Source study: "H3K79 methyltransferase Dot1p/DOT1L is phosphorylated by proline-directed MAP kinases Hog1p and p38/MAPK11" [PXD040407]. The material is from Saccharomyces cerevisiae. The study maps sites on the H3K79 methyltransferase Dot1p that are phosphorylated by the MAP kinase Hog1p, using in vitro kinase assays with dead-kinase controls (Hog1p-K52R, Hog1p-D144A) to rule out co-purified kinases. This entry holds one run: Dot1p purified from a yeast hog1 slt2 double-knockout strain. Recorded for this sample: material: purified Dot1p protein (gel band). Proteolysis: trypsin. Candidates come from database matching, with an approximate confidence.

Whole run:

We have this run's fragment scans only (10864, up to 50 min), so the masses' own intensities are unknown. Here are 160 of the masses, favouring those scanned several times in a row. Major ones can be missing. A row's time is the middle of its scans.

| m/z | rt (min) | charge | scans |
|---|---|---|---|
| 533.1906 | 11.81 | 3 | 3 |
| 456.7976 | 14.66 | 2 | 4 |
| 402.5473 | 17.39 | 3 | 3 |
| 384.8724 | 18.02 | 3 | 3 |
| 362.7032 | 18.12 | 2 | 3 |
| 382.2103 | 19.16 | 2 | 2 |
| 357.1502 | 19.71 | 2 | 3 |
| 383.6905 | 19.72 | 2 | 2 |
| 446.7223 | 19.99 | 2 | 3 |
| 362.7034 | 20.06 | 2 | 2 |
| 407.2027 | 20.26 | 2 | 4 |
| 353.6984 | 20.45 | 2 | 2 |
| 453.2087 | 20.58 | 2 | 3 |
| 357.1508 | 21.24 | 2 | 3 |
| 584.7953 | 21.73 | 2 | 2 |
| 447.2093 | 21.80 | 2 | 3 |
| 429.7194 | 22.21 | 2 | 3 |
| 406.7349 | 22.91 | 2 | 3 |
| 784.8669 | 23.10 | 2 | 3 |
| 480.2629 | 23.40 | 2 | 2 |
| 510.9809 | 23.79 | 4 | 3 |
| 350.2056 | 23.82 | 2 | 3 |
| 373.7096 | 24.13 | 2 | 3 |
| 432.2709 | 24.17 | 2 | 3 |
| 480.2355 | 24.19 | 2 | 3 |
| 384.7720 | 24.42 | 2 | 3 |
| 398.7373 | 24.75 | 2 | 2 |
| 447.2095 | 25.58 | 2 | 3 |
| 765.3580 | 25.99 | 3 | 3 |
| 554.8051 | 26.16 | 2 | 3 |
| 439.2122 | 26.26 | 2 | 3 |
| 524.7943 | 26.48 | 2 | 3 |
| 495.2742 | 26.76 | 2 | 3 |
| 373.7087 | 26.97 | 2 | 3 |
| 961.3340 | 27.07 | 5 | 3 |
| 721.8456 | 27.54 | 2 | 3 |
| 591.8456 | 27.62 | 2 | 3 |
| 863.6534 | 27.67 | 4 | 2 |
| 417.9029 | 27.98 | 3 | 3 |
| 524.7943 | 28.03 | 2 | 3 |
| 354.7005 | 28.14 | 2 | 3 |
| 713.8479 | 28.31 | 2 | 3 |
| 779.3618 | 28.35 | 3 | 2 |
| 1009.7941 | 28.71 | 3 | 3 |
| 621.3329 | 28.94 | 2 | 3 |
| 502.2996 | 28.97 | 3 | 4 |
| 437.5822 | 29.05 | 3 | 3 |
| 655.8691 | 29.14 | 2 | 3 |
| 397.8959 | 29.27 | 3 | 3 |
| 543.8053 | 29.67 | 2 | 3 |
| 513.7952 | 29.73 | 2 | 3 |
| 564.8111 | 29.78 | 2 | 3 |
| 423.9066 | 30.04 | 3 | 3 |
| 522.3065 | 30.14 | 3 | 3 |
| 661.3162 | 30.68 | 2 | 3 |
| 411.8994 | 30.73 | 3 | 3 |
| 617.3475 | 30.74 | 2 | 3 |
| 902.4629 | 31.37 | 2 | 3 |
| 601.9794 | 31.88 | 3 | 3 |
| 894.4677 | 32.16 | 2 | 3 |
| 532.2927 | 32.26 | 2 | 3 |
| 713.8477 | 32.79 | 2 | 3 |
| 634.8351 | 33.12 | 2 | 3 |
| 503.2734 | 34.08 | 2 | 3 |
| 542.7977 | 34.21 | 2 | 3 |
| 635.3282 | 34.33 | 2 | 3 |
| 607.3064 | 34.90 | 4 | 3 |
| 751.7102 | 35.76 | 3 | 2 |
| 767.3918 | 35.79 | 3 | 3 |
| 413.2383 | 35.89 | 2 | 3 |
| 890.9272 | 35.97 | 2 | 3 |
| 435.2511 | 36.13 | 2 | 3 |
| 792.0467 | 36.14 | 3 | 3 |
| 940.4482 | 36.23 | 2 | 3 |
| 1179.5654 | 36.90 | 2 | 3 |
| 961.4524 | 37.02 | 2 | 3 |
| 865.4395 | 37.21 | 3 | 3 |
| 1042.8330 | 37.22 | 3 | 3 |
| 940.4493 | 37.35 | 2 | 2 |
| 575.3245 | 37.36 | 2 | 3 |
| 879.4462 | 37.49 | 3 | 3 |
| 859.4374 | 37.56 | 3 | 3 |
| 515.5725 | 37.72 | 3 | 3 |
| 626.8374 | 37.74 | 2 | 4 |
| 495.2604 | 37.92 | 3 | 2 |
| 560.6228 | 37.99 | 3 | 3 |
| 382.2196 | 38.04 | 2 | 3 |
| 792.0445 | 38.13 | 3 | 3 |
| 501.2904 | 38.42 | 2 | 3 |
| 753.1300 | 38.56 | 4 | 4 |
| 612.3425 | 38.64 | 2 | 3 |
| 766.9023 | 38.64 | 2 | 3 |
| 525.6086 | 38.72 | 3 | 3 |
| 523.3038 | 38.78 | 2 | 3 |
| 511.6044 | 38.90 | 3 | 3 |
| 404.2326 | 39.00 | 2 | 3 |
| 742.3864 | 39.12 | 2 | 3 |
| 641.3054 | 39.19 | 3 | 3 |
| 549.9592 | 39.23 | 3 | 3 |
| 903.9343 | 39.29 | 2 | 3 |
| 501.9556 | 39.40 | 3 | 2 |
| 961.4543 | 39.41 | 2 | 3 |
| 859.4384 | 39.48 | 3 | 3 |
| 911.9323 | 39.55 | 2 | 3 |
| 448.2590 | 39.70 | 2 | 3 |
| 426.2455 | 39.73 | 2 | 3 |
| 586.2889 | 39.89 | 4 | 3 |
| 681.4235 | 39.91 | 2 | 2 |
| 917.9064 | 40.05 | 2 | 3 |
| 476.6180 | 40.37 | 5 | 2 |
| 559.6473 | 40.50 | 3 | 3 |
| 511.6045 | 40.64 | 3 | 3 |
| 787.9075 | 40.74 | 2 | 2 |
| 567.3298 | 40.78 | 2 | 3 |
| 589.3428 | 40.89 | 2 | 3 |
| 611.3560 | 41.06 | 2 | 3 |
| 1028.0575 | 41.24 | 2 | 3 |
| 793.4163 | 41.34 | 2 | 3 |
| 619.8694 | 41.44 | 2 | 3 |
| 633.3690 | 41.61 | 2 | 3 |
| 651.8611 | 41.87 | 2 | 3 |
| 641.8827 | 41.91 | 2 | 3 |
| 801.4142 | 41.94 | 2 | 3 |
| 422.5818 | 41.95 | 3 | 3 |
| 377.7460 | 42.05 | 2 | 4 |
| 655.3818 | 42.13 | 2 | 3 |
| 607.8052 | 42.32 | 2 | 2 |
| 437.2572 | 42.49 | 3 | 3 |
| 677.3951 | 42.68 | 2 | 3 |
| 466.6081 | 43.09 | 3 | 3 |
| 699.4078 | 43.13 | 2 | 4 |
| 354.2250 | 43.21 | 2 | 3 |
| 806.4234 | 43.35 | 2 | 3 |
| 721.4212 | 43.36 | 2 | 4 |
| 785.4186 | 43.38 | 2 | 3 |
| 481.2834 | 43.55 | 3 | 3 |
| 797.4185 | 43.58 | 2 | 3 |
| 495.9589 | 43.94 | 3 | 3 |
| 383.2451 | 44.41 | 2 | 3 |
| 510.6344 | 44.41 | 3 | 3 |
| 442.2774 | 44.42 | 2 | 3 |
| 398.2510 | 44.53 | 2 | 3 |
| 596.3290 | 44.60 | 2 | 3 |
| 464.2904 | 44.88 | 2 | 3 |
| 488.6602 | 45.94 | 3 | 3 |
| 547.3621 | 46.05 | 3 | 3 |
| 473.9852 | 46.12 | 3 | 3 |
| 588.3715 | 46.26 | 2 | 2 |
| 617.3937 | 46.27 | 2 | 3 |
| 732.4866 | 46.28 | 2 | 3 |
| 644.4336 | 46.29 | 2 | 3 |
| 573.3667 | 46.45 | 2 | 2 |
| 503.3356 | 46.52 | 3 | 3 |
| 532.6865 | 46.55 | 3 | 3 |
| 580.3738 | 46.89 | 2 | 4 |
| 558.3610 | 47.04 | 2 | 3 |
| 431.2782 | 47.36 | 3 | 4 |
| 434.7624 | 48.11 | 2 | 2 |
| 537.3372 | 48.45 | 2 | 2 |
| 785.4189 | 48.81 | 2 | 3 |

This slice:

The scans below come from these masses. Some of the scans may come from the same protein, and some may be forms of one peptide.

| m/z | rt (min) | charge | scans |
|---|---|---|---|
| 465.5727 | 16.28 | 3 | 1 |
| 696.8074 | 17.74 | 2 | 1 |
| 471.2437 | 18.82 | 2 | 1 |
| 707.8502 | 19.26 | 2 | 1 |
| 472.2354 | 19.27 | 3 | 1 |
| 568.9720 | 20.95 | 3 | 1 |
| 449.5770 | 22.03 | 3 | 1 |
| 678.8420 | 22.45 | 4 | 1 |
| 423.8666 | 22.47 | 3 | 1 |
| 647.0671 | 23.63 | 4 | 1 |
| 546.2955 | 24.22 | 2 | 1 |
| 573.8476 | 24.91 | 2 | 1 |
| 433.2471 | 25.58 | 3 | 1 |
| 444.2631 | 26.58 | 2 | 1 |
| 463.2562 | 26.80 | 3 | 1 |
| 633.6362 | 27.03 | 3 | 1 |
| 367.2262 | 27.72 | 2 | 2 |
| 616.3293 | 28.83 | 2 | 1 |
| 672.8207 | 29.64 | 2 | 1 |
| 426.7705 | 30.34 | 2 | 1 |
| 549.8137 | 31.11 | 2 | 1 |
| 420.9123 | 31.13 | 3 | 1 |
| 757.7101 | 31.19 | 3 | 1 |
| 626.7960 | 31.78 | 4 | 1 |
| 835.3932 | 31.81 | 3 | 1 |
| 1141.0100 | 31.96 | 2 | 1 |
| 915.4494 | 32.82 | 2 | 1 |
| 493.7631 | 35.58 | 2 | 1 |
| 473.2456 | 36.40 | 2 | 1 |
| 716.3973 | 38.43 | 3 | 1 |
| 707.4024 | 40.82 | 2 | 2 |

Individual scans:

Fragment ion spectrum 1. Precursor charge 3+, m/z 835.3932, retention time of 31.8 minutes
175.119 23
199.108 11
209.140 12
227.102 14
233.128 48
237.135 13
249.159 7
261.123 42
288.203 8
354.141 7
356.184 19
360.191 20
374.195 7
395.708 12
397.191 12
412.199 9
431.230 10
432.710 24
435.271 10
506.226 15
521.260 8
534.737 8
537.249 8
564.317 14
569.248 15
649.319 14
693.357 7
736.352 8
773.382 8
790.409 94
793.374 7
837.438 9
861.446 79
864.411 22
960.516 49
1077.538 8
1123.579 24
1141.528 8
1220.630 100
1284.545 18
Labelled peaks: y1+ = 175.119; y2+ = 288.203; y3+ = 435.271; y4+ = 564.317; y5+ = 693.357; y6+ = 790.409; y6++ = 395.708; y7+ = 861.446; y7++ = 431.230; y8+ = 960.516; y9+ = 1123.579; y10+ = 1220.630; b2+ = 237.135; b3+ = 374.195; b4+ = 521.260; b5+ = 649.319; b6+ = 736.352; b7+ = 793.374; b7++ = 397.191; b8+ = 864.411; b8++ = 432.710; b9++ = 506.226; b10++ = 534.737; b12+ = 1284.545; y6-NH3+ = 773.382; b3-H2O+ = 356.184; b11-H2O++ = 569.248; a2+ = 209.140; int(EP-CO) = 199.108; int(EP) = 227.102; int(PY-CO) = 233.128; int(PY) = 261.123; int(PYV) = 360.191
Call: HVHFQSGAM(ox)GSEPYVAPEEFIR
Reliability: secure, 99%
From: Serine/threonine-protein kinase HAL5 (HAL5, P38970)

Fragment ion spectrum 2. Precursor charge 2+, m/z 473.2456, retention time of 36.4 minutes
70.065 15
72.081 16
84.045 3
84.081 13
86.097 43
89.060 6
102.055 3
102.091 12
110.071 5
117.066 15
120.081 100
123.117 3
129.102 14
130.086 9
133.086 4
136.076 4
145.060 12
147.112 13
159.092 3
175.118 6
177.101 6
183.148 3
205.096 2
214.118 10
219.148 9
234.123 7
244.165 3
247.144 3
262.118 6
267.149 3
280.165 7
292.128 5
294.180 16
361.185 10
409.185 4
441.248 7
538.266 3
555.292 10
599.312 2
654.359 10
Labelled peaks: y1+ = 147.112; y2+ = 294.180; y3+ = 441.248; y4+ = 555.292; y5+ = 654.359; b2+ = 145.060; b3+ = 292.128; y1-H2O+ = 129.102; y1-NH3+ = 130.086; y4-NH3+ = 538.266; a2+ = 117.066; int(GF-CO) = 177.101; int(GF) = 205.096; int(VN) = 214.118; int(FV-CO) = 219.148; int(NF-CO) = 234.123; int(FV) = 247.144; int(NF) = 262.118; int(FVN) = 361.185; int(NFF) = 409.185; imm. V = 72.081; imm. K-NH3 = 84.081; imm. F = 120.081
Call: SGFVNFFK
Reliability: secure, 99%
From: Uncharacterized protein YBR225W (YBR225W, P38321)

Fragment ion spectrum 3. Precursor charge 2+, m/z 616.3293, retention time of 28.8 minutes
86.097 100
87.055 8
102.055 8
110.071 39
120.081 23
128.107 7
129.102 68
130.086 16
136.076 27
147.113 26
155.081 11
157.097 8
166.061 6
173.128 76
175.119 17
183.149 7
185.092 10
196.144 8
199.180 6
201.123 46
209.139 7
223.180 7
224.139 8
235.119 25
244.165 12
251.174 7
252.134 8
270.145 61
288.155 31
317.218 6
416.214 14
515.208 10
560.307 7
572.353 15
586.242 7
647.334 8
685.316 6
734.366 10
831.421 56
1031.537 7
Labelled peaks: y1+ = 147.113; y3+ = 317.218; y6+ = 560.307; y7+ = 647.334; y8+ = 734.366; y9+ = 831.421; y9++ = 416.214; y11+ = 1031.537; b2+ = 201.123; b3+ = 288.155; y1-H2O+ = 129.102; y1-NH3+ = 130.086; b3-H2O+ = 270.145; a2+ = 173.128; int(PS-CO) = 157.097; int(PS) = 185.092; int(PSSGAD) = 515.208; imm. L/I = 86.097
Call: SLSLPSSGADAVK
Reliability: secure, 99%
From: Uncharacterized protein YBR225W (YBR225W, P38321)

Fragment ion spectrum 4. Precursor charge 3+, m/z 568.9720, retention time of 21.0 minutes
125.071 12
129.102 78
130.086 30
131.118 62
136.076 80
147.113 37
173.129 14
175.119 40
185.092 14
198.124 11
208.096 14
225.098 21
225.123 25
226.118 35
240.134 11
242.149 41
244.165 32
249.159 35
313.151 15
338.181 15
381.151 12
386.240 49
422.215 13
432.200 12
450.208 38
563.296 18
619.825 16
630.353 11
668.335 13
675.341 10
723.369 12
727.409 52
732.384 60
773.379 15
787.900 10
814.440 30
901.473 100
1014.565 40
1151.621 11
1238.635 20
Labelled peaks: y1+ = 147.113; y5+ = 630.353; y6+ = 727.409; y7+ = 814.440; y8+ = 901.473; y9+ = 1014.565; y10+ = 1151.621; y11+ = 1238.635; y11++ = 619.825; y13++ = 732.384; b2+ = 242.149; y1-H2O+ = 129.102; y1-NH3+ = 130.086; y12-NH3++ = 675.341; y14-NH3++ = 787.900; b2-NH3+ = 225.123; p-NH3+++ = 563.296; int(SP) = 185.092; int(QP-CO) = 198.124; int(SH) = 225.098; int(QP) = 226.118; int(PQS) = 313.151; int(SHI) = 338.181; int(PQSH) = 450.208
Call: IQPQSHISSPPRTEK
Reliability: secure, 99%
From: Uncharacterized protein YBR225W (YBR225W, P38321)

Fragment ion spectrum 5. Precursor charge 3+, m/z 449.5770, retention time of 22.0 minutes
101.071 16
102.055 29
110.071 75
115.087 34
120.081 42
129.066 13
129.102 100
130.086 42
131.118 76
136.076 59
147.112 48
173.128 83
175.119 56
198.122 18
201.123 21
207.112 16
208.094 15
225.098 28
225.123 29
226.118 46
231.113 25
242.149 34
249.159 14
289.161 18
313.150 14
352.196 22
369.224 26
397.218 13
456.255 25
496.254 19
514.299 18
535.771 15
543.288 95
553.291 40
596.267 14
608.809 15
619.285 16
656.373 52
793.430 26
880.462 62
Relative to scan 4, this peptide measures about 358.18 Da lighter. The peaks in common include scan 4's b2+. Shifted by that mass: scan 4's y6+ to 369.224 (y3+ here), y7+ to 456.255 (y4+ here), y8+ to 543.288 (y5+ here), y9+ to 656.373 (y6+ here), y10+ to 793.430 (y7+ here).
Labelled peaks: y1+ = 175.119; y3+ = 369.224; y4+ = 456.255; y5+ = 543.288; y6+ = 656.373; y7+ = 793.430; y7++ = 397.218; y8+ = 880.462; y10++ = 553.291; b2+ = 242.149; y3-NH3+ = 352.196; y9-NH3++ = 496.254; y11-NH3++ = 608.809; b2-NH3+ = 225.123; int(IS-CO) = 173.128; int(QP-CO) = 198.122; int(IS) = 201.123; int(SH) = 225.098; int(QP) = 226.118; int(PQS) = 313.150; imm. Q = 101.071; imm. H = 110.071
Call: IQPQSHISSPPR
Reliability: secure, 99%
From: Uncharacterized protein YBR225W (YBR225W, P38321)

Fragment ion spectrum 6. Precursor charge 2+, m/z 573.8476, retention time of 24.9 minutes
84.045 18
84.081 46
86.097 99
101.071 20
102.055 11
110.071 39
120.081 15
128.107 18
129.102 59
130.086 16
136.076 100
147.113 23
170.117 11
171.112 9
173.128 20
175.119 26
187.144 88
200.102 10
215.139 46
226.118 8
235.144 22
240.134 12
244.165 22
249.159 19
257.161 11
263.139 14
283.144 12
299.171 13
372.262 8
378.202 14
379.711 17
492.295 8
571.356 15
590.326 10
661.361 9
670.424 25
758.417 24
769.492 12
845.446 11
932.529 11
Labelled peaks: y1+ = 147.113; y2+ = 244.165; y3+ = 372.262; y5+ = 571.356; y6+ = 670.424; y7+ = 769.492; b2+ = 215.139; b3+ = 378.202; y1-H2O+ = 129.102; y1-NH3+ = 130.086; a2+ = 187.144; int(VA) = 171.112; int(AQ) = 200.102; int(YV-CO) = 235.144; int(QK) = 257.161; int(YV) = 263.139; int(VAQ) = 299.171; imm. Q-NH3 = 84.045; imm. K-NH3 = 84.081; imm. L/I = 86.097; imm. Q = 101.071; imm. Y = 136.076
Call: TLYVVAQKPK
Reliability: secure, 99%
From: Uncharacterized protein YBR225W (YBR225W, P38321)

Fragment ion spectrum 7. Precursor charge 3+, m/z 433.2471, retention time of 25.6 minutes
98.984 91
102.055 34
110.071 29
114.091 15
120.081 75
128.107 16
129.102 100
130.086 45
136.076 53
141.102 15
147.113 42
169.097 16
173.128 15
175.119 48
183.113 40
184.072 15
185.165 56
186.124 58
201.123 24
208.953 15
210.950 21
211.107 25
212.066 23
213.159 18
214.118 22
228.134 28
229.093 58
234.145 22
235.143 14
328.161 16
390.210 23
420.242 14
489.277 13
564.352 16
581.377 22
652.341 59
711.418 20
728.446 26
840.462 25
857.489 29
Labelled peaks: y1+ = 147.113; b1+ = 229.093; y1-H2O+ = 129.102; y1-NH3+ = 130.086; y2-NH3+ = 201.123; b5-NH3+ = 652.341
Call: (ac)-WLKQANPSLAK
Reliability: outside chance, 35%
Alternatives: something else, favoured, 65%
From: Glycogen phosphorylase (GPH1, P06738), if the peptide is right

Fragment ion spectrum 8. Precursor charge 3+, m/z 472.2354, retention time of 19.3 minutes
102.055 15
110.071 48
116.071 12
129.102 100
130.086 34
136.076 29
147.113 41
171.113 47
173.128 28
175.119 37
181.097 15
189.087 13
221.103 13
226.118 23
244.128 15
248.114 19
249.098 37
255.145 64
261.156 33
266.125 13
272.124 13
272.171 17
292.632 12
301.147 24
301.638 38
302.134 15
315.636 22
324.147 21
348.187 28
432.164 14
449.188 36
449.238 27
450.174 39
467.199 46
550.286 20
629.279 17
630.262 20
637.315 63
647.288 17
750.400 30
Labelled peaks: y1+ = 147.113; y2+ = 261.156; y3+ = 348.187; y4+ = 449.238; y5+ = 550.286; y6+ = 637.315; y7+ = 750.400; b2+ = 266.125; b4+ = 467.199; y1-H2O+ = 129.102; y1-NH3+ = 130.086; y2-NH3+ = 244.128; b2-H2O+ = 248.114; b2-NH3+ = 249.098; b4-H2O+ = 449.188; b4-NH3+ = 450.174; b6-H2O+ = 647.288; b6-H2O++ = 324.147; int(ST) = 189.087; imm. H = 110.071
Call: QHSNPTISTTSNK
Reliability: secure, 99%
From: Uncharacterized protein YBR225W (YBR225W, P38321)

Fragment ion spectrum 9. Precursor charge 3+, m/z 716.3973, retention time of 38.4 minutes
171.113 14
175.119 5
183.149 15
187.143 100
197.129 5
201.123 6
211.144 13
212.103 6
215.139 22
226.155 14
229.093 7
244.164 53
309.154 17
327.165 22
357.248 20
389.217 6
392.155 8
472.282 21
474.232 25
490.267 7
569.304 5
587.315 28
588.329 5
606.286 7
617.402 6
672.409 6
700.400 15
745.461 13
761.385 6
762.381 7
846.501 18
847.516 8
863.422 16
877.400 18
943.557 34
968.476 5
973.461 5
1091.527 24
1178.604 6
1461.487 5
Labelled peaks: y2+ = 244.164; y3+ = 357.248; y5+ = 617.402; y6+ = 745.461; y7+ = 846.501; y8+ = 943.557; y8++ = 472.282; b2+ = 215.139; b5+ = 606.286; b7+ = 863.422; b9+ = 1091.527; y2-H2O+ = 226.155; b2-H2O+ = 197.129; a2+ = 187.143; int(LP-CO) = 183.149; int(LP) = 211.144; int(NN) = 229.093; int(PTQ-H2O) = 309.154; int(PTQ) = 327.165; int(QFI) = 389.217; int(NNY) = 392.155; int(PTQF) = 474.232; int(TQFI) = 490.267; int(PTQFI) = 587.315; int(PTQFIL) = 700.400
Call: TLNNYKEIDLPTQFILPK
Reliability: secure, 99%
From: Uncharacterized protein YBR225W (YBR225W, P38321)

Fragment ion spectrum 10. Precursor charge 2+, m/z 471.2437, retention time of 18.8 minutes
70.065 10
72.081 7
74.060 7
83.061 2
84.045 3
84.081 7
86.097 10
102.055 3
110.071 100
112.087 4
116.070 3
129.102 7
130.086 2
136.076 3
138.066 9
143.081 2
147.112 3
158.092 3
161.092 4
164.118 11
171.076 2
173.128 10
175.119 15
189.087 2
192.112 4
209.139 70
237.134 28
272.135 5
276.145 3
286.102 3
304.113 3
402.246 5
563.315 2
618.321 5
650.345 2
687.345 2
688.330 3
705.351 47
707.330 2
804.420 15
Labelled peaks: y1+ = 175.119; y3+ = 402.246; y5+ = 618.321; y6+ = 705.351; y7+ = 804.420; b2+ = 237.134; y1-NH3+ = 158.092; y2-NH3+ = 272.135; y6-H2O+ = 687.345; y6-NH3+ = 688.330; a2+ = 209.139; int(SSE-H2O) = 286.102; int(SSE) = 304.113; imm. V = 72.081; imm. E-H2O = 84.045; imm. L/I = 86.097; imm. E = 102.055; imm. H = 110.071; imm. R-NH3 = 112.087
Call: HVSSELNR
Reliability: secure, 99%
From: Serine/threonine-protein kinase HAL5 (HAL5, P38970)

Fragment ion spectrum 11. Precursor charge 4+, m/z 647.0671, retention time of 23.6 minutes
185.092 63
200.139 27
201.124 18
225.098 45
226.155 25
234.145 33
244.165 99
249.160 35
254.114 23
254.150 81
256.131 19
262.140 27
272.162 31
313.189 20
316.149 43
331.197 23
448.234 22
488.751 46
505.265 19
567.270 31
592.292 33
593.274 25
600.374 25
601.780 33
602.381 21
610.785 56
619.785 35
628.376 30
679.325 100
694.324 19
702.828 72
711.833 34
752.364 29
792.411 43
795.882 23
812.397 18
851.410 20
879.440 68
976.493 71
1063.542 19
Labelled peaks: y2+ = 244.165; y3+ = 331.197; y5+ = 505.265; y6+ = 592.292; y7+ = 679.325; y8+ = 792.411; y9+ = 879.440; y10+ = 976.493; y10++ = 488.751; b2+ = 225.098; b8+ = 812.397; b12++ = 619.785; b14++ = 711.833; y2-H2O+ = 226.155; y3-H2O+ = 313.189; b4-H2O+ = 448.234; b11-H2O++ = 567.270; b12-H2O++ = 610.785; b14-H2O++ = 702.828; b15-H2O++ = 752.364; b16-H2O++ = 795.882; int(SP) = 185.092; int(SI) = 201.124; int(LAS-H2O) = 254.150; int(LAS) = 272.162
Call: HSQLASTSHTTSPSVSPSISSSSSPK isolated at M+1
Reliability: secure, 99%
From: Uncharacterized protein YBR225W (YBR225W, P38321)

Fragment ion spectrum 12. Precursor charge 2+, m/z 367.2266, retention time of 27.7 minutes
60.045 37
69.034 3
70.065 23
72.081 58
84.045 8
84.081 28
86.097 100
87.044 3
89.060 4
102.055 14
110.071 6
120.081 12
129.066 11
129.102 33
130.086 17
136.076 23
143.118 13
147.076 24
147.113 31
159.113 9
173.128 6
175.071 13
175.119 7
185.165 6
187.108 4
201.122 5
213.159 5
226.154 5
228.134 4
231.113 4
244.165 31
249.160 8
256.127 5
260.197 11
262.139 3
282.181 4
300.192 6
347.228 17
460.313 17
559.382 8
Labelled peaks: y1+ = 147.113; y2+ = 260.197; y3+ = 347.228; y4+ = 460.313; y5+ = 559.382; b2+ = 175.071; y1-H2O+ = 129.102; y1-NH3+ = 130.086; b3-H2O+ = 256.127; a1+ = 60.045; a2+ = 147.076; int(SV-CO) = 159.113; int(LS-CO) = 173.128; int(VL-CO) = 185.165; int(SV) = 187.108; int(LS) = 201.122; int(VL) = 213.159; int(SVL-H2O) = 282.181; int(SVL) = 300.192; imm. V = 72.081; imm. K-NH3 = 84.081; imm. L/I = 86.097
Call: SSVLSLK
Reliability: secure, 99%
From: Uncharacterized protein YBR225W (YBR225W, P38321)

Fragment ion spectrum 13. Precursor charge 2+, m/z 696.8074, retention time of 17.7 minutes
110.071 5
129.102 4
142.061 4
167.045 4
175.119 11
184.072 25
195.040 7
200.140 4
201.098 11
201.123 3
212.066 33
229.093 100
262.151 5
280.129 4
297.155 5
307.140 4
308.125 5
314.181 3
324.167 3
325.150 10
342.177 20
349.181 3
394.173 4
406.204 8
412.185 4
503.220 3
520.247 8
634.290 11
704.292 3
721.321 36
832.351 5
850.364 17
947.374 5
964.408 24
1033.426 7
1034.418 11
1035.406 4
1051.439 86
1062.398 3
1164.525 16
Labelled peaks: y1+ = 175.119; y2+ = 262.151; y3+ = 349.181; y4+ = 406.204; y5+ = 520.247; y6+ = 634.290; y7+ = 721.321; y8+ = 850.364; y9+ = 964.408; y10+ = 1051.439; y11+ = 1164.525; b2+ = 229.093; b3+ = 342.177; y5-NH3+ = 503.220; y7-NH3+ = 704.292; y8-H2O+ = 832.351; y9-NH3+ = 947.374; y10-H2O+ = 1033.426; y10-NH3+ = 1034.418; b2-NH3+ = 212.066; b3-H2O+ = 324.167; b3-NH3+ = 325.150; b4-NH3+ = 412.185; a2+ = 201.098; a3+ = 314.181; int(IS) = 201.123
Call: NNISNESNNGSSR
Reliability: secure, 99%
From: Serine/threonine-protein kinase HAL5 (HAL5, P38970)

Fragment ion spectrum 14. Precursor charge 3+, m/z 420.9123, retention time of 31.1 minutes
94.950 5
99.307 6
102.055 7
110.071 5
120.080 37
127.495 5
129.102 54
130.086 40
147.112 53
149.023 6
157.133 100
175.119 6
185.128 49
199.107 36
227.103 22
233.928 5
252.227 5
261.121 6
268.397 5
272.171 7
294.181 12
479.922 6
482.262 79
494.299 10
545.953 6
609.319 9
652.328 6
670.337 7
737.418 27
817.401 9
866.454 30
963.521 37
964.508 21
Labelled peaks: y1+ = 147.112; y2+ = 294.181; y4+ = 494.299; y5+ = 609.319; y6+ = 737.418; y7+ = 866.454; y8+ = 963.521; y8++ = 482.262; b2+ = 185.128; y1-H2O+ = 129.102; y1-NH3+ = 130.086; a2+ = 157.133; int(PE-CO) = 199.107; int(PE) = 227.103; int(PEKDSL) = 670.337; imm. E = 102.055; imm. F = 120.080
Call: IAIPEKDSLFK
Reliability: secure, 99%
From: Serine/threonine-protein kinase HAL5 (HAL5, P38970)

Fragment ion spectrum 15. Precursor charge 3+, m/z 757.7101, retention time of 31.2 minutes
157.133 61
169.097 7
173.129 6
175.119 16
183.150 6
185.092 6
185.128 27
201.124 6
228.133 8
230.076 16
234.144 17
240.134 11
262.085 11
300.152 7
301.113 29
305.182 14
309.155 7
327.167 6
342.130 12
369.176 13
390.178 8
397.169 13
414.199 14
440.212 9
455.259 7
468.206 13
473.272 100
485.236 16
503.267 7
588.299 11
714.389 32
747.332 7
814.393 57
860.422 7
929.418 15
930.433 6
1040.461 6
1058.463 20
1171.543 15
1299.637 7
Labelled peaks: y2+ = 234.144; y3+ = 305.182; y5+ = 473.272; y6+ = 588.299; y8+ = 814.393; y9+ = 929.418; y10+ = 1058.463; y11+ = 1171.543; y12+ = 1299.637; b2+ = 185.128; b3+ = 300.152; b4+ = 414.199; b5+ = 485.236; y5-H2O+ = 455.259; y5-H2O++ = 228.133; y10-H2O+ = 1040.461; b4-NH3+ = 397.169; b5-NH3+ = 468.206; a2+ = 157.133; int(PA) = 169.097; int(DN) = 230.076; int(PAA) = 240.134; int(NM(ox)) = 262.085; int(DNA) = 301.113; int(PAAS) = 327.167; int(EDP) = 342.130; int(NM(ox)K) = 390.178; int(INM(ox)K) = 503.267
Call: ALDNALINM(ox)KIEDPEDPAASK
Reliability: secure, 99%
From: Glycogen phosphorylase (GPH1, P06738)

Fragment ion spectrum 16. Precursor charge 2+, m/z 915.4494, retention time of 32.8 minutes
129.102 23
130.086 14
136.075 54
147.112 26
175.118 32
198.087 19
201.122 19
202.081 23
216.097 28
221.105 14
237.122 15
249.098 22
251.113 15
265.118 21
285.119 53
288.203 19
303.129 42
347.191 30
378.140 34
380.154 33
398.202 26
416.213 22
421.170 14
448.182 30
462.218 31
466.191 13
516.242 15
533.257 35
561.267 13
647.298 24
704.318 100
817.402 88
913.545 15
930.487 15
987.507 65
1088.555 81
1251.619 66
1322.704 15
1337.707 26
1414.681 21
Labelled peaks: y1+ = 147.112; y3+ = 347.191; y4+ = 462.218; y5+ = 533.257; y6+ = 647.298; y7+ = 704.318; y8+ = 817.402; y9+ = 930.487; y10+ = 987.507; y11+ = 1088.555; y12+ = 1251.619; y13+ = 1414.681; b2+ = 201.122; b4+ = 416.213; y1-H2O+ = 129.102; y1-NH3+ = 130.086; b4-H2O+ = 398.202; b5-H2O+ = 561.267; int(NT-H2O) = 198.087; int(SN) = 202.081; int(NT) = 216.097; int(TY-CO) = 237.122; int(TY) = 265.118; int(SNT-H2O) = 285.119; int(SNT) = 303.129; int(SNTY) = 466.191; imm. Y = 136.075
Call: ISNTYYTGILGNADAEK
Reliability: secure, 99%
From: Uncharacterized protein YBR225W (YBR225W, P38321)

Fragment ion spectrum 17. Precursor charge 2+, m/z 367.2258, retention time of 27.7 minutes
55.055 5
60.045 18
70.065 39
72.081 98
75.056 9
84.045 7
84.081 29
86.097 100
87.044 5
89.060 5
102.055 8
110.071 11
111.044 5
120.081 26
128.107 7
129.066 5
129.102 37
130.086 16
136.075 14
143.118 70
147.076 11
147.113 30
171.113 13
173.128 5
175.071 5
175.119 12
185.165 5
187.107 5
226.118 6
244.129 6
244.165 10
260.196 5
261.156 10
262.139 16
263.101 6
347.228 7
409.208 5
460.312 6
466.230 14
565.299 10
The same precursor as scan 12 and at about the same time. Shared peaks include that scan's b2+, y1+, y2+, y3+ and y4+.
Labelled peaks: y1+ = 147.113; y2+ = 260.196; y3+ = 347.228; y4+ = 460.312; b2+ = 175.071; y1-H2O+ = 129.102; y1-NH3+ = 130.086; a1+ = 60.045; a2+ = 147.076; int(SV) = 187.107; imm. V = 72.081; imm. K-NH3 = 84.081; imm. L/I = 86.097
Call: SSVLSLK
Reliability: secure, 98%
From: Uncharacterized protein YBR225W (YBR225W, P38321)

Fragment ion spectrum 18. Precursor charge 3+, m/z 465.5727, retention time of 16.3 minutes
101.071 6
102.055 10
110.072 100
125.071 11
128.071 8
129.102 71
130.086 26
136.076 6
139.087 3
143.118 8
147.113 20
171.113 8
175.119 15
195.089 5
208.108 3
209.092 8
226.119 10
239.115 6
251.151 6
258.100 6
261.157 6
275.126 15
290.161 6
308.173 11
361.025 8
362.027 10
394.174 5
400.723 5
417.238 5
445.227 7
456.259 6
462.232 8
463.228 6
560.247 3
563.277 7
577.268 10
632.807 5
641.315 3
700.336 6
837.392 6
Labelled peaks: y1+ = 147.113; y2+ = 261.157; y4+ = 462.232; y5+ = 563.277; y6+ = 700.336; y7+ = 837.392; y11++ = 641.315; b2+ = 171.113; y1-H2O+ = 129.102; y1-NH3+ = 130.086; y11-NH3++ = 632.807; a2+ = 143.118; int(HT) = 239.115; int(LH) = 251.151; int(HH) = 275.126; int(GLH) = 308.173; imm. H = 110.072
Call: IGLHHHHTSNNK
Reliability: secure, 99%
From: Uncharacterized protein YBR225W (YBR225W, P38321)

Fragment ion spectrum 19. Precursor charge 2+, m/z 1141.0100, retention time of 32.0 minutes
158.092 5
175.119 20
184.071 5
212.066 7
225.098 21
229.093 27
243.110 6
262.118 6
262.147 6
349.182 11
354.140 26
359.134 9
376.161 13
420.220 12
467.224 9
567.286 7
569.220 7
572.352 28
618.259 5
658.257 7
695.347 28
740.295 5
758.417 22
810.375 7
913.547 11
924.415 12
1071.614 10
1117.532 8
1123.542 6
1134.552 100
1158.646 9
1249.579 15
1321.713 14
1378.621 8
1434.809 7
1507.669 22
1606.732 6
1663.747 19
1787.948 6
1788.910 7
Labelled peaks: y1+ = 175.119; y3+ = 349.182; y4+ = 420.220; y5+ = 567.286; y6+ = 695.347; y7+ = 810.375; y8+ = 924.415; y10+ = 1134.552; y11+ = 1249.579; y12+ = 1378.621; y13+ = 1507.669; y14+ = 1606.732; y15+ = 1663.747; b2+ = 229.093; b3+ = 376.161; b5+ = 618.259; y1-NH3+ = 158.092; y10-NH3+ = 1117.532; b2-NH3+ = 212.066; b3-NH3+ = 359.134; b6-NH3+ = 658.257; int(NQ) = 243.110; int(NF) = 262.118
Call: NNFNQGVEEDPLNDQFASSR
Reliability: secure, 99%
From: Uncharacterized protein YBR225W (YBR225W, P38321)

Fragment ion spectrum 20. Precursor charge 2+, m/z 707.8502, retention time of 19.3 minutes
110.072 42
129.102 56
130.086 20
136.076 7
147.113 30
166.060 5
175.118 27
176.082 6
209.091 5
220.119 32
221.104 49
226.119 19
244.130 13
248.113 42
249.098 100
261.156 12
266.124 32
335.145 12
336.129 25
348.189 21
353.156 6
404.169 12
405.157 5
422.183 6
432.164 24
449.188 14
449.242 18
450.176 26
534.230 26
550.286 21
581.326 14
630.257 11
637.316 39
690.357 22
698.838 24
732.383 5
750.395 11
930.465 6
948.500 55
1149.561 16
Same neutral mass as scan 8, at another charge and at about the same time. The peaks in common include that scan's b2+, y1+, y2+, y3+, y4+, y5+, y6+ and y7+.
Labelled peaks: y1+ = 147.113; y2+ = 261.156; y3+ = 348.189; y4+ = 449.242; y5+ = 550.286; y6+ = 637.316; y7+ = 750.395; y9+ = 948.500; y11+ = 1149.561; b2+ = 266.124; b3+ = 353.156; y1-H2O+ = 129.102; y1-NH3+ = 130.086; y2-NH3+ = 244.130; y7-H2O+ = 732.383; b2-H2O+ = 248.113; b2-NH3+ = 249.098; b3-H2O+ = 335.145; b3-NH3+ = 336.129; b4-H2O+ = 449.188; b4-NH3+ = 450.176; p-H2O++ = 698.838; imm. H = 110.072
Call: QHSNPTISTTSNK
Reliability: secure, 99%
From: Uncharacterized protein YBR225W (YBR225W, P38321)

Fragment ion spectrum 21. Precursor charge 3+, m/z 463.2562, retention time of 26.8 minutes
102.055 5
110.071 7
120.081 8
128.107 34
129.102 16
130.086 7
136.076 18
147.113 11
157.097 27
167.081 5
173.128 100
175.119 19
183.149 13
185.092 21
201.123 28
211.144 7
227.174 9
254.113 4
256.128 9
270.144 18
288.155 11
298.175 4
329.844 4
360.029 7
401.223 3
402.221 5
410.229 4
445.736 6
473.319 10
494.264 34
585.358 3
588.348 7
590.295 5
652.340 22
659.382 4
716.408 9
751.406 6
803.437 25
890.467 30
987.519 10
Against scan 3, this peptide measures about 156.10 Da heavier. The peaks in common include that scan's b2+ and b3+. Moved by the same mass: that scan's y3+ to 473.319 (y4+ here), y6+ to 716.408 (y7+ here), y7+ to 803.437 (y8+ here), y8+ to 890.467 (y9+ here), y9+ to 987.519 (y10+ here).
Labelled peaks: y1+ = 175.119; y4+ = 473.319; y5+ = 588.348; y6+ = 659.382; y7+ = 716.408; y8+ = 803.437; y8++ = 402.221; y9+ = 890.467; y9++ = 445.736; y10+ = 987.519; y10++ = 494.264; b2+ = 201.123; b3+ = 288.155; b3-H2O+ = 270.144; a2+ = 173.128; int(PS-CO) = 157.097; int(PS-H2O) = 167.081; int(LP-CO) = 183.149; int(PS) = 185.092; int(LP) = 211.144; int(SLP) = 298.175
Call: SLSLPSSGADAVKR
Reliability: secure, 99%
From: Uncharacterized protein YBR225W (YBR225W, P38321)

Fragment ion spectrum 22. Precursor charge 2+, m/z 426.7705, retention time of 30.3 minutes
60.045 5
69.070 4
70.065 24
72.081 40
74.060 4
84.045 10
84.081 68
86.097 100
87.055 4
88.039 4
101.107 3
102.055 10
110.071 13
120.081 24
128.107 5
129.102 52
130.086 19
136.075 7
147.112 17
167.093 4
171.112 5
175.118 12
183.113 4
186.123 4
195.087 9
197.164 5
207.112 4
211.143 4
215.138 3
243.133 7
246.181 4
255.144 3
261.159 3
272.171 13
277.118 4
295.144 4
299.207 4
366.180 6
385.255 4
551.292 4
Labelled peaks: y1+ = 147.112; y2+ = 246.181; y1-H2O+ = 129.102; y1-NH3+ = 130.086; y3-H2O+ = 299.207; a1+ = 101.107; int(FFA) = 366.180; imm. V = 72.081; imm. K-NH3 = 84.081; imm. L/I = 86.097; imm. F = 120.081
Call: KLFFAVK
Reliability: probable, 85%
Alternatives: something else, outside chance, 15%
From: Serine/threonine-protein kinase HAL5 (HAL5, P38970)

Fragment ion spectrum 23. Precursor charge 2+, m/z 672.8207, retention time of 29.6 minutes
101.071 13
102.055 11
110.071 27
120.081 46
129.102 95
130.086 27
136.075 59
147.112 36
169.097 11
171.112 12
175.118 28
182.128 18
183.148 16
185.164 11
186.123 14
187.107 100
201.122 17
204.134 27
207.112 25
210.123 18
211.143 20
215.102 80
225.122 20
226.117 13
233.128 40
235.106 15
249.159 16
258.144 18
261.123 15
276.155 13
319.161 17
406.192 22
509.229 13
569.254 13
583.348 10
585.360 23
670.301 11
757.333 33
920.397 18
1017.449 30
Labelled peaks: y1+ = 147.112; y2+ = 204.134; y3+ = 319.161; y4+ = 406.192; y5+ = 569.254; y6+ = 670.301; y7+ = 757.333; y8+ = 920.397; y9+ = 1017.449; y9++ = 509.229; b2+ = 215.102; y1-H2O+ = 129.102; y1-NH3+ = 130.086; y2-H2O+ = 186.123; a2+ = 187.107; int(LP-CO) = 183.148; int(LP) = 211.143; int(PY-CO) = 233.128; int(PY) = 261.123; imm. Y = 136.075
Call: DVLPYSTYSN(deam)GK
Reliability: secure, 99%
From: Serine/threonine-protein kinase HAL5 (HAL5, P38970)

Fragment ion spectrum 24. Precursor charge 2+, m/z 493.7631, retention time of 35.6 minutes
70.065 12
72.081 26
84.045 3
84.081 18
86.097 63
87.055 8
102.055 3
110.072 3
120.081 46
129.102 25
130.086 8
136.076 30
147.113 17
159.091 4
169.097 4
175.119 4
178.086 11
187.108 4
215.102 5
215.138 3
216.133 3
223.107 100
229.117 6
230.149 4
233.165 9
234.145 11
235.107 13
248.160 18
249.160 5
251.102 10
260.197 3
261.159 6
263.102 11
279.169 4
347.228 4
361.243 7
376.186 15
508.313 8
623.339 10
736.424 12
Labelled peaks: y1+ = 147.113; y2+ = 248.160; y3+ = 361.243; y4+ = 508.313; y5+ = 623.339; y6+ = 736.424; b2+ = 251.102; y1-H2O+ = 129.102; y1-NH3+ = 130.086; y2-H2O+ = 230.149; a2+ = 223.107; int(LT) = 215.138; int(ID) = 229.117; int(FL-CO) = 233.165; int(DF-CO) = 235.107; int(FL) = 261.159; int(DF) = 263.102; int(IDF) = 376.186; imm. K-NH3 = 84.081; imm. L/I = 86.097; imm. F = 120.081; imm. Y = 136.076
Call: SYIDFLTK
Reliability: secure, 99%
From: Uncharacterized protein YBR225W (YBR225W, P38321)

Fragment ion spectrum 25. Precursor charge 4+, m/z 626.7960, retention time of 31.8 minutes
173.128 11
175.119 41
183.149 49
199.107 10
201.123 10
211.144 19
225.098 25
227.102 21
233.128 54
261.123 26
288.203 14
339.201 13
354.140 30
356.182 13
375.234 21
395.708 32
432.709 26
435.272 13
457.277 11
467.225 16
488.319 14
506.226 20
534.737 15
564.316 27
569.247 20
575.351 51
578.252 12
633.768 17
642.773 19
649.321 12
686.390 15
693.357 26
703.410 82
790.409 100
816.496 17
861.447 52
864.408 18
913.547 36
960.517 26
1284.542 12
Same neutral mass as scan 1, at another charge and at about the same time. Recurring here: scan 1's y2+, y3+, y4+, y5+, y6+, y6++, y7+ and y8+.
Labelled peaks: y1+ = 175.119; y2+ = 288.203; y3+ = 435.272; y4+ = 564.316; y5+ = 693.357; y6+ = 790.409; y6++ = 395.708; y7+ = 861.447; y8+ = 960.517; b5+ = 649.321; b8+ = 864.408; b8++ = 432.709; b9++ = 506.226; b10++ = 534.737; b11++ = 578.252; b12+ = 1284.542; b12++ = 642.773; b3-H2O+ = 356.182; b11-H2O++ = 569.247; b12-H2O++ = 633.768; int(EP-CO) = 199.107; int(EP) = 227.102; int(PY-CO) = 233.128; int(PY) = 261.123
Call: HVHFQSGAM(ox)GSEPYVAPEEFIR
Reliability: secure, 99%
From: Serine/threonine-protein kinase HAL5 (HAL5, P38970)

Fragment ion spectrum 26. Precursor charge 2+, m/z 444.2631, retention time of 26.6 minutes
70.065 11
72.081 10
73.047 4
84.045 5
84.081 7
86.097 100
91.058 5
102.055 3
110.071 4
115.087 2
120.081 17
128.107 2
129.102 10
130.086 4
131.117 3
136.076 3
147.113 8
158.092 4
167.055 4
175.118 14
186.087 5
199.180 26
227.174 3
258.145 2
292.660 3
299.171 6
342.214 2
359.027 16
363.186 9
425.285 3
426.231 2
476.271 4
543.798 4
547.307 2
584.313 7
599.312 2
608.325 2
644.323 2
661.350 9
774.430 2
Labelled peaks: y1+ = 147.113; y3+ = 363.186; y4+ = 476.271; y5+ = 547.307; y6+ = 661.350; y7+ = 774.430; b2+ = 227.174; y1-H2O+ = 129.102; y1-NH3+ = 130.086; y2-H2O+ = 258.145; y6-NH3+ = 644.323; a2+ = 199.180; int(NA-CO) = 158.092; int(NA) = 186.087; int(INA) = 299.171; imm. E-H2O = 84.045; imm. K-NH3 = 84.081; imm. L/I = 86.097; imm. E = 102.055
Call: LINALSEK
Reliability: secure, 99%
From: Serine/threonine-protein kinase HAL5 (HAL5, P38970)

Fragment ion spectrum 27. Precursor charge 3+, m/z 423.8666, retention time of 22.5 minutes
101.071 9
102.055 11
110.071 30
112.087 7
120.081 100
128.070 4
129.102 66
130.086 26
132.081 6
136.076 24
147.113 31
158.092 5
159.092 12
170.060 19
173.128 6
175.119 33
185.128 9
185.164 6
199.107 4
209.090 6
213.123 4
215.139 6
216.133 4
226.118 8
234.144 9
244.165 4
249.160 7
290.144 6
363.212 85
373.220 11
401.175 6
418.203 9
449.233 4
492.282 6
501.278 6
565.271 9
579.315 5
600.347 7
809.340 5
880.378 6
Labelled peaks: y1+ = 175.119; y2+ = 290.144; y3+ = 418.203; y4+ = 565.271; y6+ = 809.340; y7+ = 880.378; y1-NH3+ = 158.092; y3-NH3+ = 401.175; imm. Q = 101.071; imm. E = 102.055; imm. R-NH3 = 112.087; imm. F = 120.081
Call: FNKAEDFQDR
Reliability: secure, 99%
From: Glycogen phosphorylase (GPH1, P06738)

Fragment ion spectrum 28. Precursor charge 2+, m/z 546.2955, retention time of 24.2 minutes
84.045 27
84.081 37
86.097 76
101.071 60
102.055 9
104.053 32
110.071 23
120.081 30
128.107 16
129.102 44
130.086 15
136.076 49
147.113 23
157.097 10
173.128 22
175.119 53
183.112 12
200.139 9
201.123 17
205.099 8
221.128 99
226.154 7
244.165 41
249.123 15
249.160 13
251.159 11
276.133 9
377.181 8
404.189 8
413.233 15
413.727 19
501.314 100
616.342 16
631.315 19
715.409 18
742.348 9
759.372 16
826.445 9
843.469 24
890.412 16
Labelled peaks: y1+ = 175.119; y4+ = 501.314; y4++ = 251.159; y5+ = 616.342; y6+ = 715.409; y7+ = 843.469; b2+ = 249.123; b3+ = 377.181; y7-NH3+ = 826.445; y7-H2O++ = 413.233; y7-NH3++ = 413.727; a2+ = 221.128; imm. Q-NH3 = 84.045; imm. K-NH3 = 84.081; imm. Q = 101.071; imm. F = 120.081
Call: TFQVDPTKR
Reliability: secure, 99%
From: Serine/threonine-protein kinase HAL5 (HAL5, P38970)
Apparently also in the isolation window: VTMQNLNDR, 2+, precursor 545.77. Ions: b2+ = 201.123; y3+ = 404.189; y5+ = 631.315; y6+ = 759.372; y7+ = 890.412

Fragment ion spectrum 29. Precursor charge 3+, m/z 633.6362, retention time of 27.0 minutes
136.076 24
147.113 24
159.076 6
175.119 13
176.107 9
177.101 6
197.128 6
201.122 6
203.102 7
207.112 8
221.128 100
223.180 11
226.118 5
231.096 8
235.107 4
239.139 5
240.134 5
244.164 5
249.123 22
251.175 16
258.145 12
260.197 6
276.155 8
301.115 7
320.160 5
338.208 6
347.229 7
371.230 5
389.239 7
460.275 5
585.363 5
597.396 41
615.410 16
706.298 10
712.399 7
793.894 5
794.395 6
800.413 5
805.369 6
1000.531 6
Labelled peaks: y1+ = 147.113; y2+ = 276.155; y3+ = 389.239; y4+ = 460.275; b2+ = 249.123; b3+ = 320.160; y2-H2O+ = 258.145; y3-H2O+ = 371.230; y7-CH4SO+ = 800.413; y9-CH4SO+ = 1000.531; a2+ = 221.128; int(TV) = 201.122; int(AY-CO) = 207.112; int(AY) = 235.107; imm. Y = 136.076
Call: TFAYTNHTVM(ox)QEALEK
Reliability: probable, 90%
From: Glycogen phosphorylase (GPH1, P06738)

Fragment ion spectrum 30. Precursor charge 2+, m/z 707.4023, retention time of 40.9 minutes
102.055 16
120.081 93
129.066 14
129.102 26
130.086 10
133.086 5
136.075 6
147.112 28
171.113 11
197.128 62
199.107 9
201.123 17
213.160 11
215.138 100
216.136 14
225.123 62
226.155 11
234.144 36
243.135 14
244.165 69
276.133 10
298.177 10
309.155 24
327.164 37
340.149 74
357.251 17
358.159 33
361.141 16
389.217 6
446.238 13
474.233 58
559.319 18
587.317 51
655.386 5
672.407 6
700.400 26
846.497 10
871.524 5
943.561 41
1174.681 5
Relative to scan 9, this peptide measures about 733.38 Da lighter. Recurring here: scan 9's y2+, y3+, y7+ and y8+.
Labelled peaks: y1+ = 147.112; y2+ = 244.165; y3+ = 357.251; y7+ = 846.497; y8+ = 943.561; b2+ = 243.135; b3+ = 358.159; y1-H2O+ = 129.102; y1-NH3+ = 130.086; y2-H2O+ = 226.155; b2-H2O+ = 225.123; b3-H2O+ = 340.149; a1+ = 102.055; a2+ = 215.138; int(PT-CO) = 171.113; int(PT) = 199.107; int(QF) = 276.133; int(PTQ-H2O) = 309.155; int(PTQ) = 327.164; int(QFI) = 389.217; int(PTQF) = 474.233; int(PTQFI) = 587.317; int(PTQFIL) = 700.400; imm. F = 120.081
Call: EIDLPTQFILPK
Reliability: secure, 99%
From: Uncharacterized protein YBR225W (YBR225W, P38321)

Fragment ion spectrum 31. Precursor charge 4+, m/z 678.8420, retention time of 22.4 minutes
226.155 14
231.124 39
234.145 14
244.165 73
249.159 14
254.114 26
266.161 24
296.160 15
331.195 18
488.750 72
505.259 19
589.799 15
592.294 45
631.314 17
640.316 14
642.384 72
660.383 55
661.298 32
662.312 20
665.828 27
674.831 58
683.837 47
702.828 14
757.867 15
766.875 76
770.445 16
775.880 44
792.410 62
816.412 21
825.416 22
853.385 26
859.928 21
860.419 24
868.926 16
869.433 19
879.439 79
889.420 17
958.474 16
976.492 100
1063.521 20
Labelled peaks: y2+ = 244.165; y3+ = 331.195; y5+ = 505.259; y6+ = 592.294; y8+ = 792.410; y9+ = 879.439; y10+ = 976.492; y10++ = 488.750; y11+ = 1063.521; b2+ = 266.161; b11++ = 589.799; b12++ = 640.316; b13++ = 683.837; b15++ = 775.880; b16++ = 825.416; b17++ = 868.926; y2-H2O+ = 226.155; y10-H2O+ = 958.474; b12-H2O++ = 631.314; b13-H2O++ = 674.831; b15-H2O++ = 766.875; b17-H2O++ = 859.928; b17-NH3++ = 860.419; b17++ isotope = 869.433
Call: KHSQLASTSHTTSPSVSPSISSSSSPK
Reliability: secure, 99%
From: Uncharacterized protein YBR225W (YBR225W, P38321)

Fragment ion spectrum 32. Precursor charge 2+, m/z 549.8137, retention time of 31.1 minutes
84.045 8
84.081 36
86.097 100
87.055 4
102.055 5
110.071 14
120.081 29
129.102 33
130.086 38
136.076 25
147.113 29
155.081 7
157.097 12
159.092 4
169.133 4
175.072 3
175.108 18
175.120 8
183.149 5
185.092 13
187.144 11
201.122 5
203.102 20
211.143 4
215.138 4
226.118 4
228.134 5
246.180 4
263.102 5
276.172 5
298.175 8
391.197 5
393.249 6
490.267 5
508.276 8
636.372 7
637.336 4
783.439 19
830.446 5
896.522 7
Labelled peaks: y1+ = 147.113; y2+ = 246.180; y3+ = 393.249; y4+ = 508.276; y5+ = 636.372; y6+ = 783.439; y7+ = 896.522; b2+ = 203.102; y1-H2O+ = 129.102; y1-NH3+ = 130.086; y4-H2O+ = 490.267; b2-H2O+ = 185.092; b3-H2O+ = 298.175; a2+ = 175.108; int(TI-CO) = 187.144; int(TI) = 215.138; int(DF) = 263.102; int(FK) = 276.172; int(FKD) = 391.197; imm. K-NH3 = 84.081; imm. L/I = 86.097; imm. F = 120.081
Call: TTIFKDFVK
Reliability: secure, 99%
From: Glycogen phosphorylase (GPH1, P06738)

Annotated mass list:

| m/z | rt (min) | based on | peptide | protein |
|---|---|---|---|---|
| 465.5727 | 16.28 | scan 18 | IGLHHHHTSNNK | YBR225W |
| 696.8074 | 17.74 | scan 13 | NNISNESNNGSSR | HAL5 |
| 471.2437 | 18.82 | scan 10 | HVSSELNR | HAL5 |
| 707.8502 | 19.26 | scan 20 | QHSNPTISTTSNK | YBR225W |
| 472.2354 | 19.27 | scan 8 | QHSNPTISTTSNK | YBR225W |
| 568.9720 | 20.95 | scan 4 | IQPQSHISSPPRTEK | YBR225W |
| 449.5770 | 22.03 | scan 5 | IQPQSHISSPPR | YBR225W |
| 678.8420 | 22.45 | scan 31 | KHSQLASTSHTTSPSVSPSISSSSSPK | YBR225W |
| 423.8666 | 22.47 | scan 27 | FNKAEDFQDR | GPH1 |
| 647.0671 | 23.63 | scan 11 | HSQLASTSHTTSPSVSPSISSSSSPK isolated at M+1 | YBR225W |
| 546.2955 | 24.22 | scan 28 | TFQVDPTKR | HAL5 |
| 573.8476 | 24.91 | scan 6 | TLYVVAQKPK | YBR225W |
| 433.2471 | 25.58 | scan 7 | (ac)-WLKQANPSLAK (only a guess) | GPH1, if the peptide is right |
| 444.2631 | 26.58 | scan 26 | LINALSEK | HAL5 |
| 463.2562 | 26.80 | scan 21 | SLSLPSSGADAVKR | YBR225W |
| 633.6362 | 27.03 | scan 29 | TFAYTNHTVM(ox)QEALEK | GPH1 |
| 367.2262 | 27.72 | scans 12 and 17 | SSVLSLK | YBR225W |
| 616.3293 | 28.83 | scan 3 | SLSLPSSGADAVK | YBR225W |
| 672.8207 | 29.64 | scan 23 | DVLPYSTYSN(deam)GK | HAL5 |
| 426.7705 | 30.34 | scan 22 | KLFFAVK | HAL5 |
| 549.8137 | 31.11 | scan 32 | TTIFKDFVK | GPH1 |
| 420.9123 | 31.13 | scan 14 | IAIPEKDSLFK | HAL5 |
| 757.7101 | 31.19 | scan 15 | ALDNALINM(ox)KIEDPEDPAASK | GPH1 |
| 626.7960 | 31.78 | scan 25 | HVHFQSGAM(ox)GSEPYVAPEEFIR | HAL5 |
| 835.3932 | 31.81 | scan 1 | HVHFQSGAM(ox)GSEPYVAPEEFIR | HAL5 |
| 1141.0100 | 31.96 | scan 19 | NNFNQGVEEDPLNDQFASSR | YBR225W |
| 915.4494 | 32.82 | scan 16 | ISNTYYTGILGNADAEK | YBR225W |
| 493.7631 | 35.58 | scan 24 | SYIDFLTK | YBR225W |
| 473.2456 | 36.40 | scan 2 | SGFVNFFK | YBR225W |
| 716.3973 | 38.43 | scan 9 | TLNNYKEIDLPTQFILPK | YBR225W |
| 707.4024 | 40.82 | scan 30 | EIDLPTQFILPK | YBR225W |

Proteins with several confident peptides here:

- Scans 1, 10, 13, 14, 22, 23, 25, 26 and 28: 8 peptides of Serine/threonine-protein kinase HAL5 (HAL5, P38970). These scans cover residues 445-452, 528-546, 635-647, 720-741, 771-781, 801-808 and 817-825 of its 855 residues.
- Scans 2, 3, 4, 5, 6, 8, 9, 11, 12, 16, 17, 18, 19, 20, 21, 24, 30 and 31: 16 peptides of Uncharacterized protein YBR225W (YBR225W, P38321). These scans cover residues 128-139, 269-276, 357-369, 511-544, 555-562, 564-605, 628-645, 748-764, 816-822 and 886-895 of its 900 residues.
- Scans 15, 27, 29 and 32: 4 peptides of Glycogen phosphorylase (GPH1, P06738). These scans cover residues 61-70, 134-154, 422-437 and 517-525 of its 902 residues. Scan 7 may belong here too.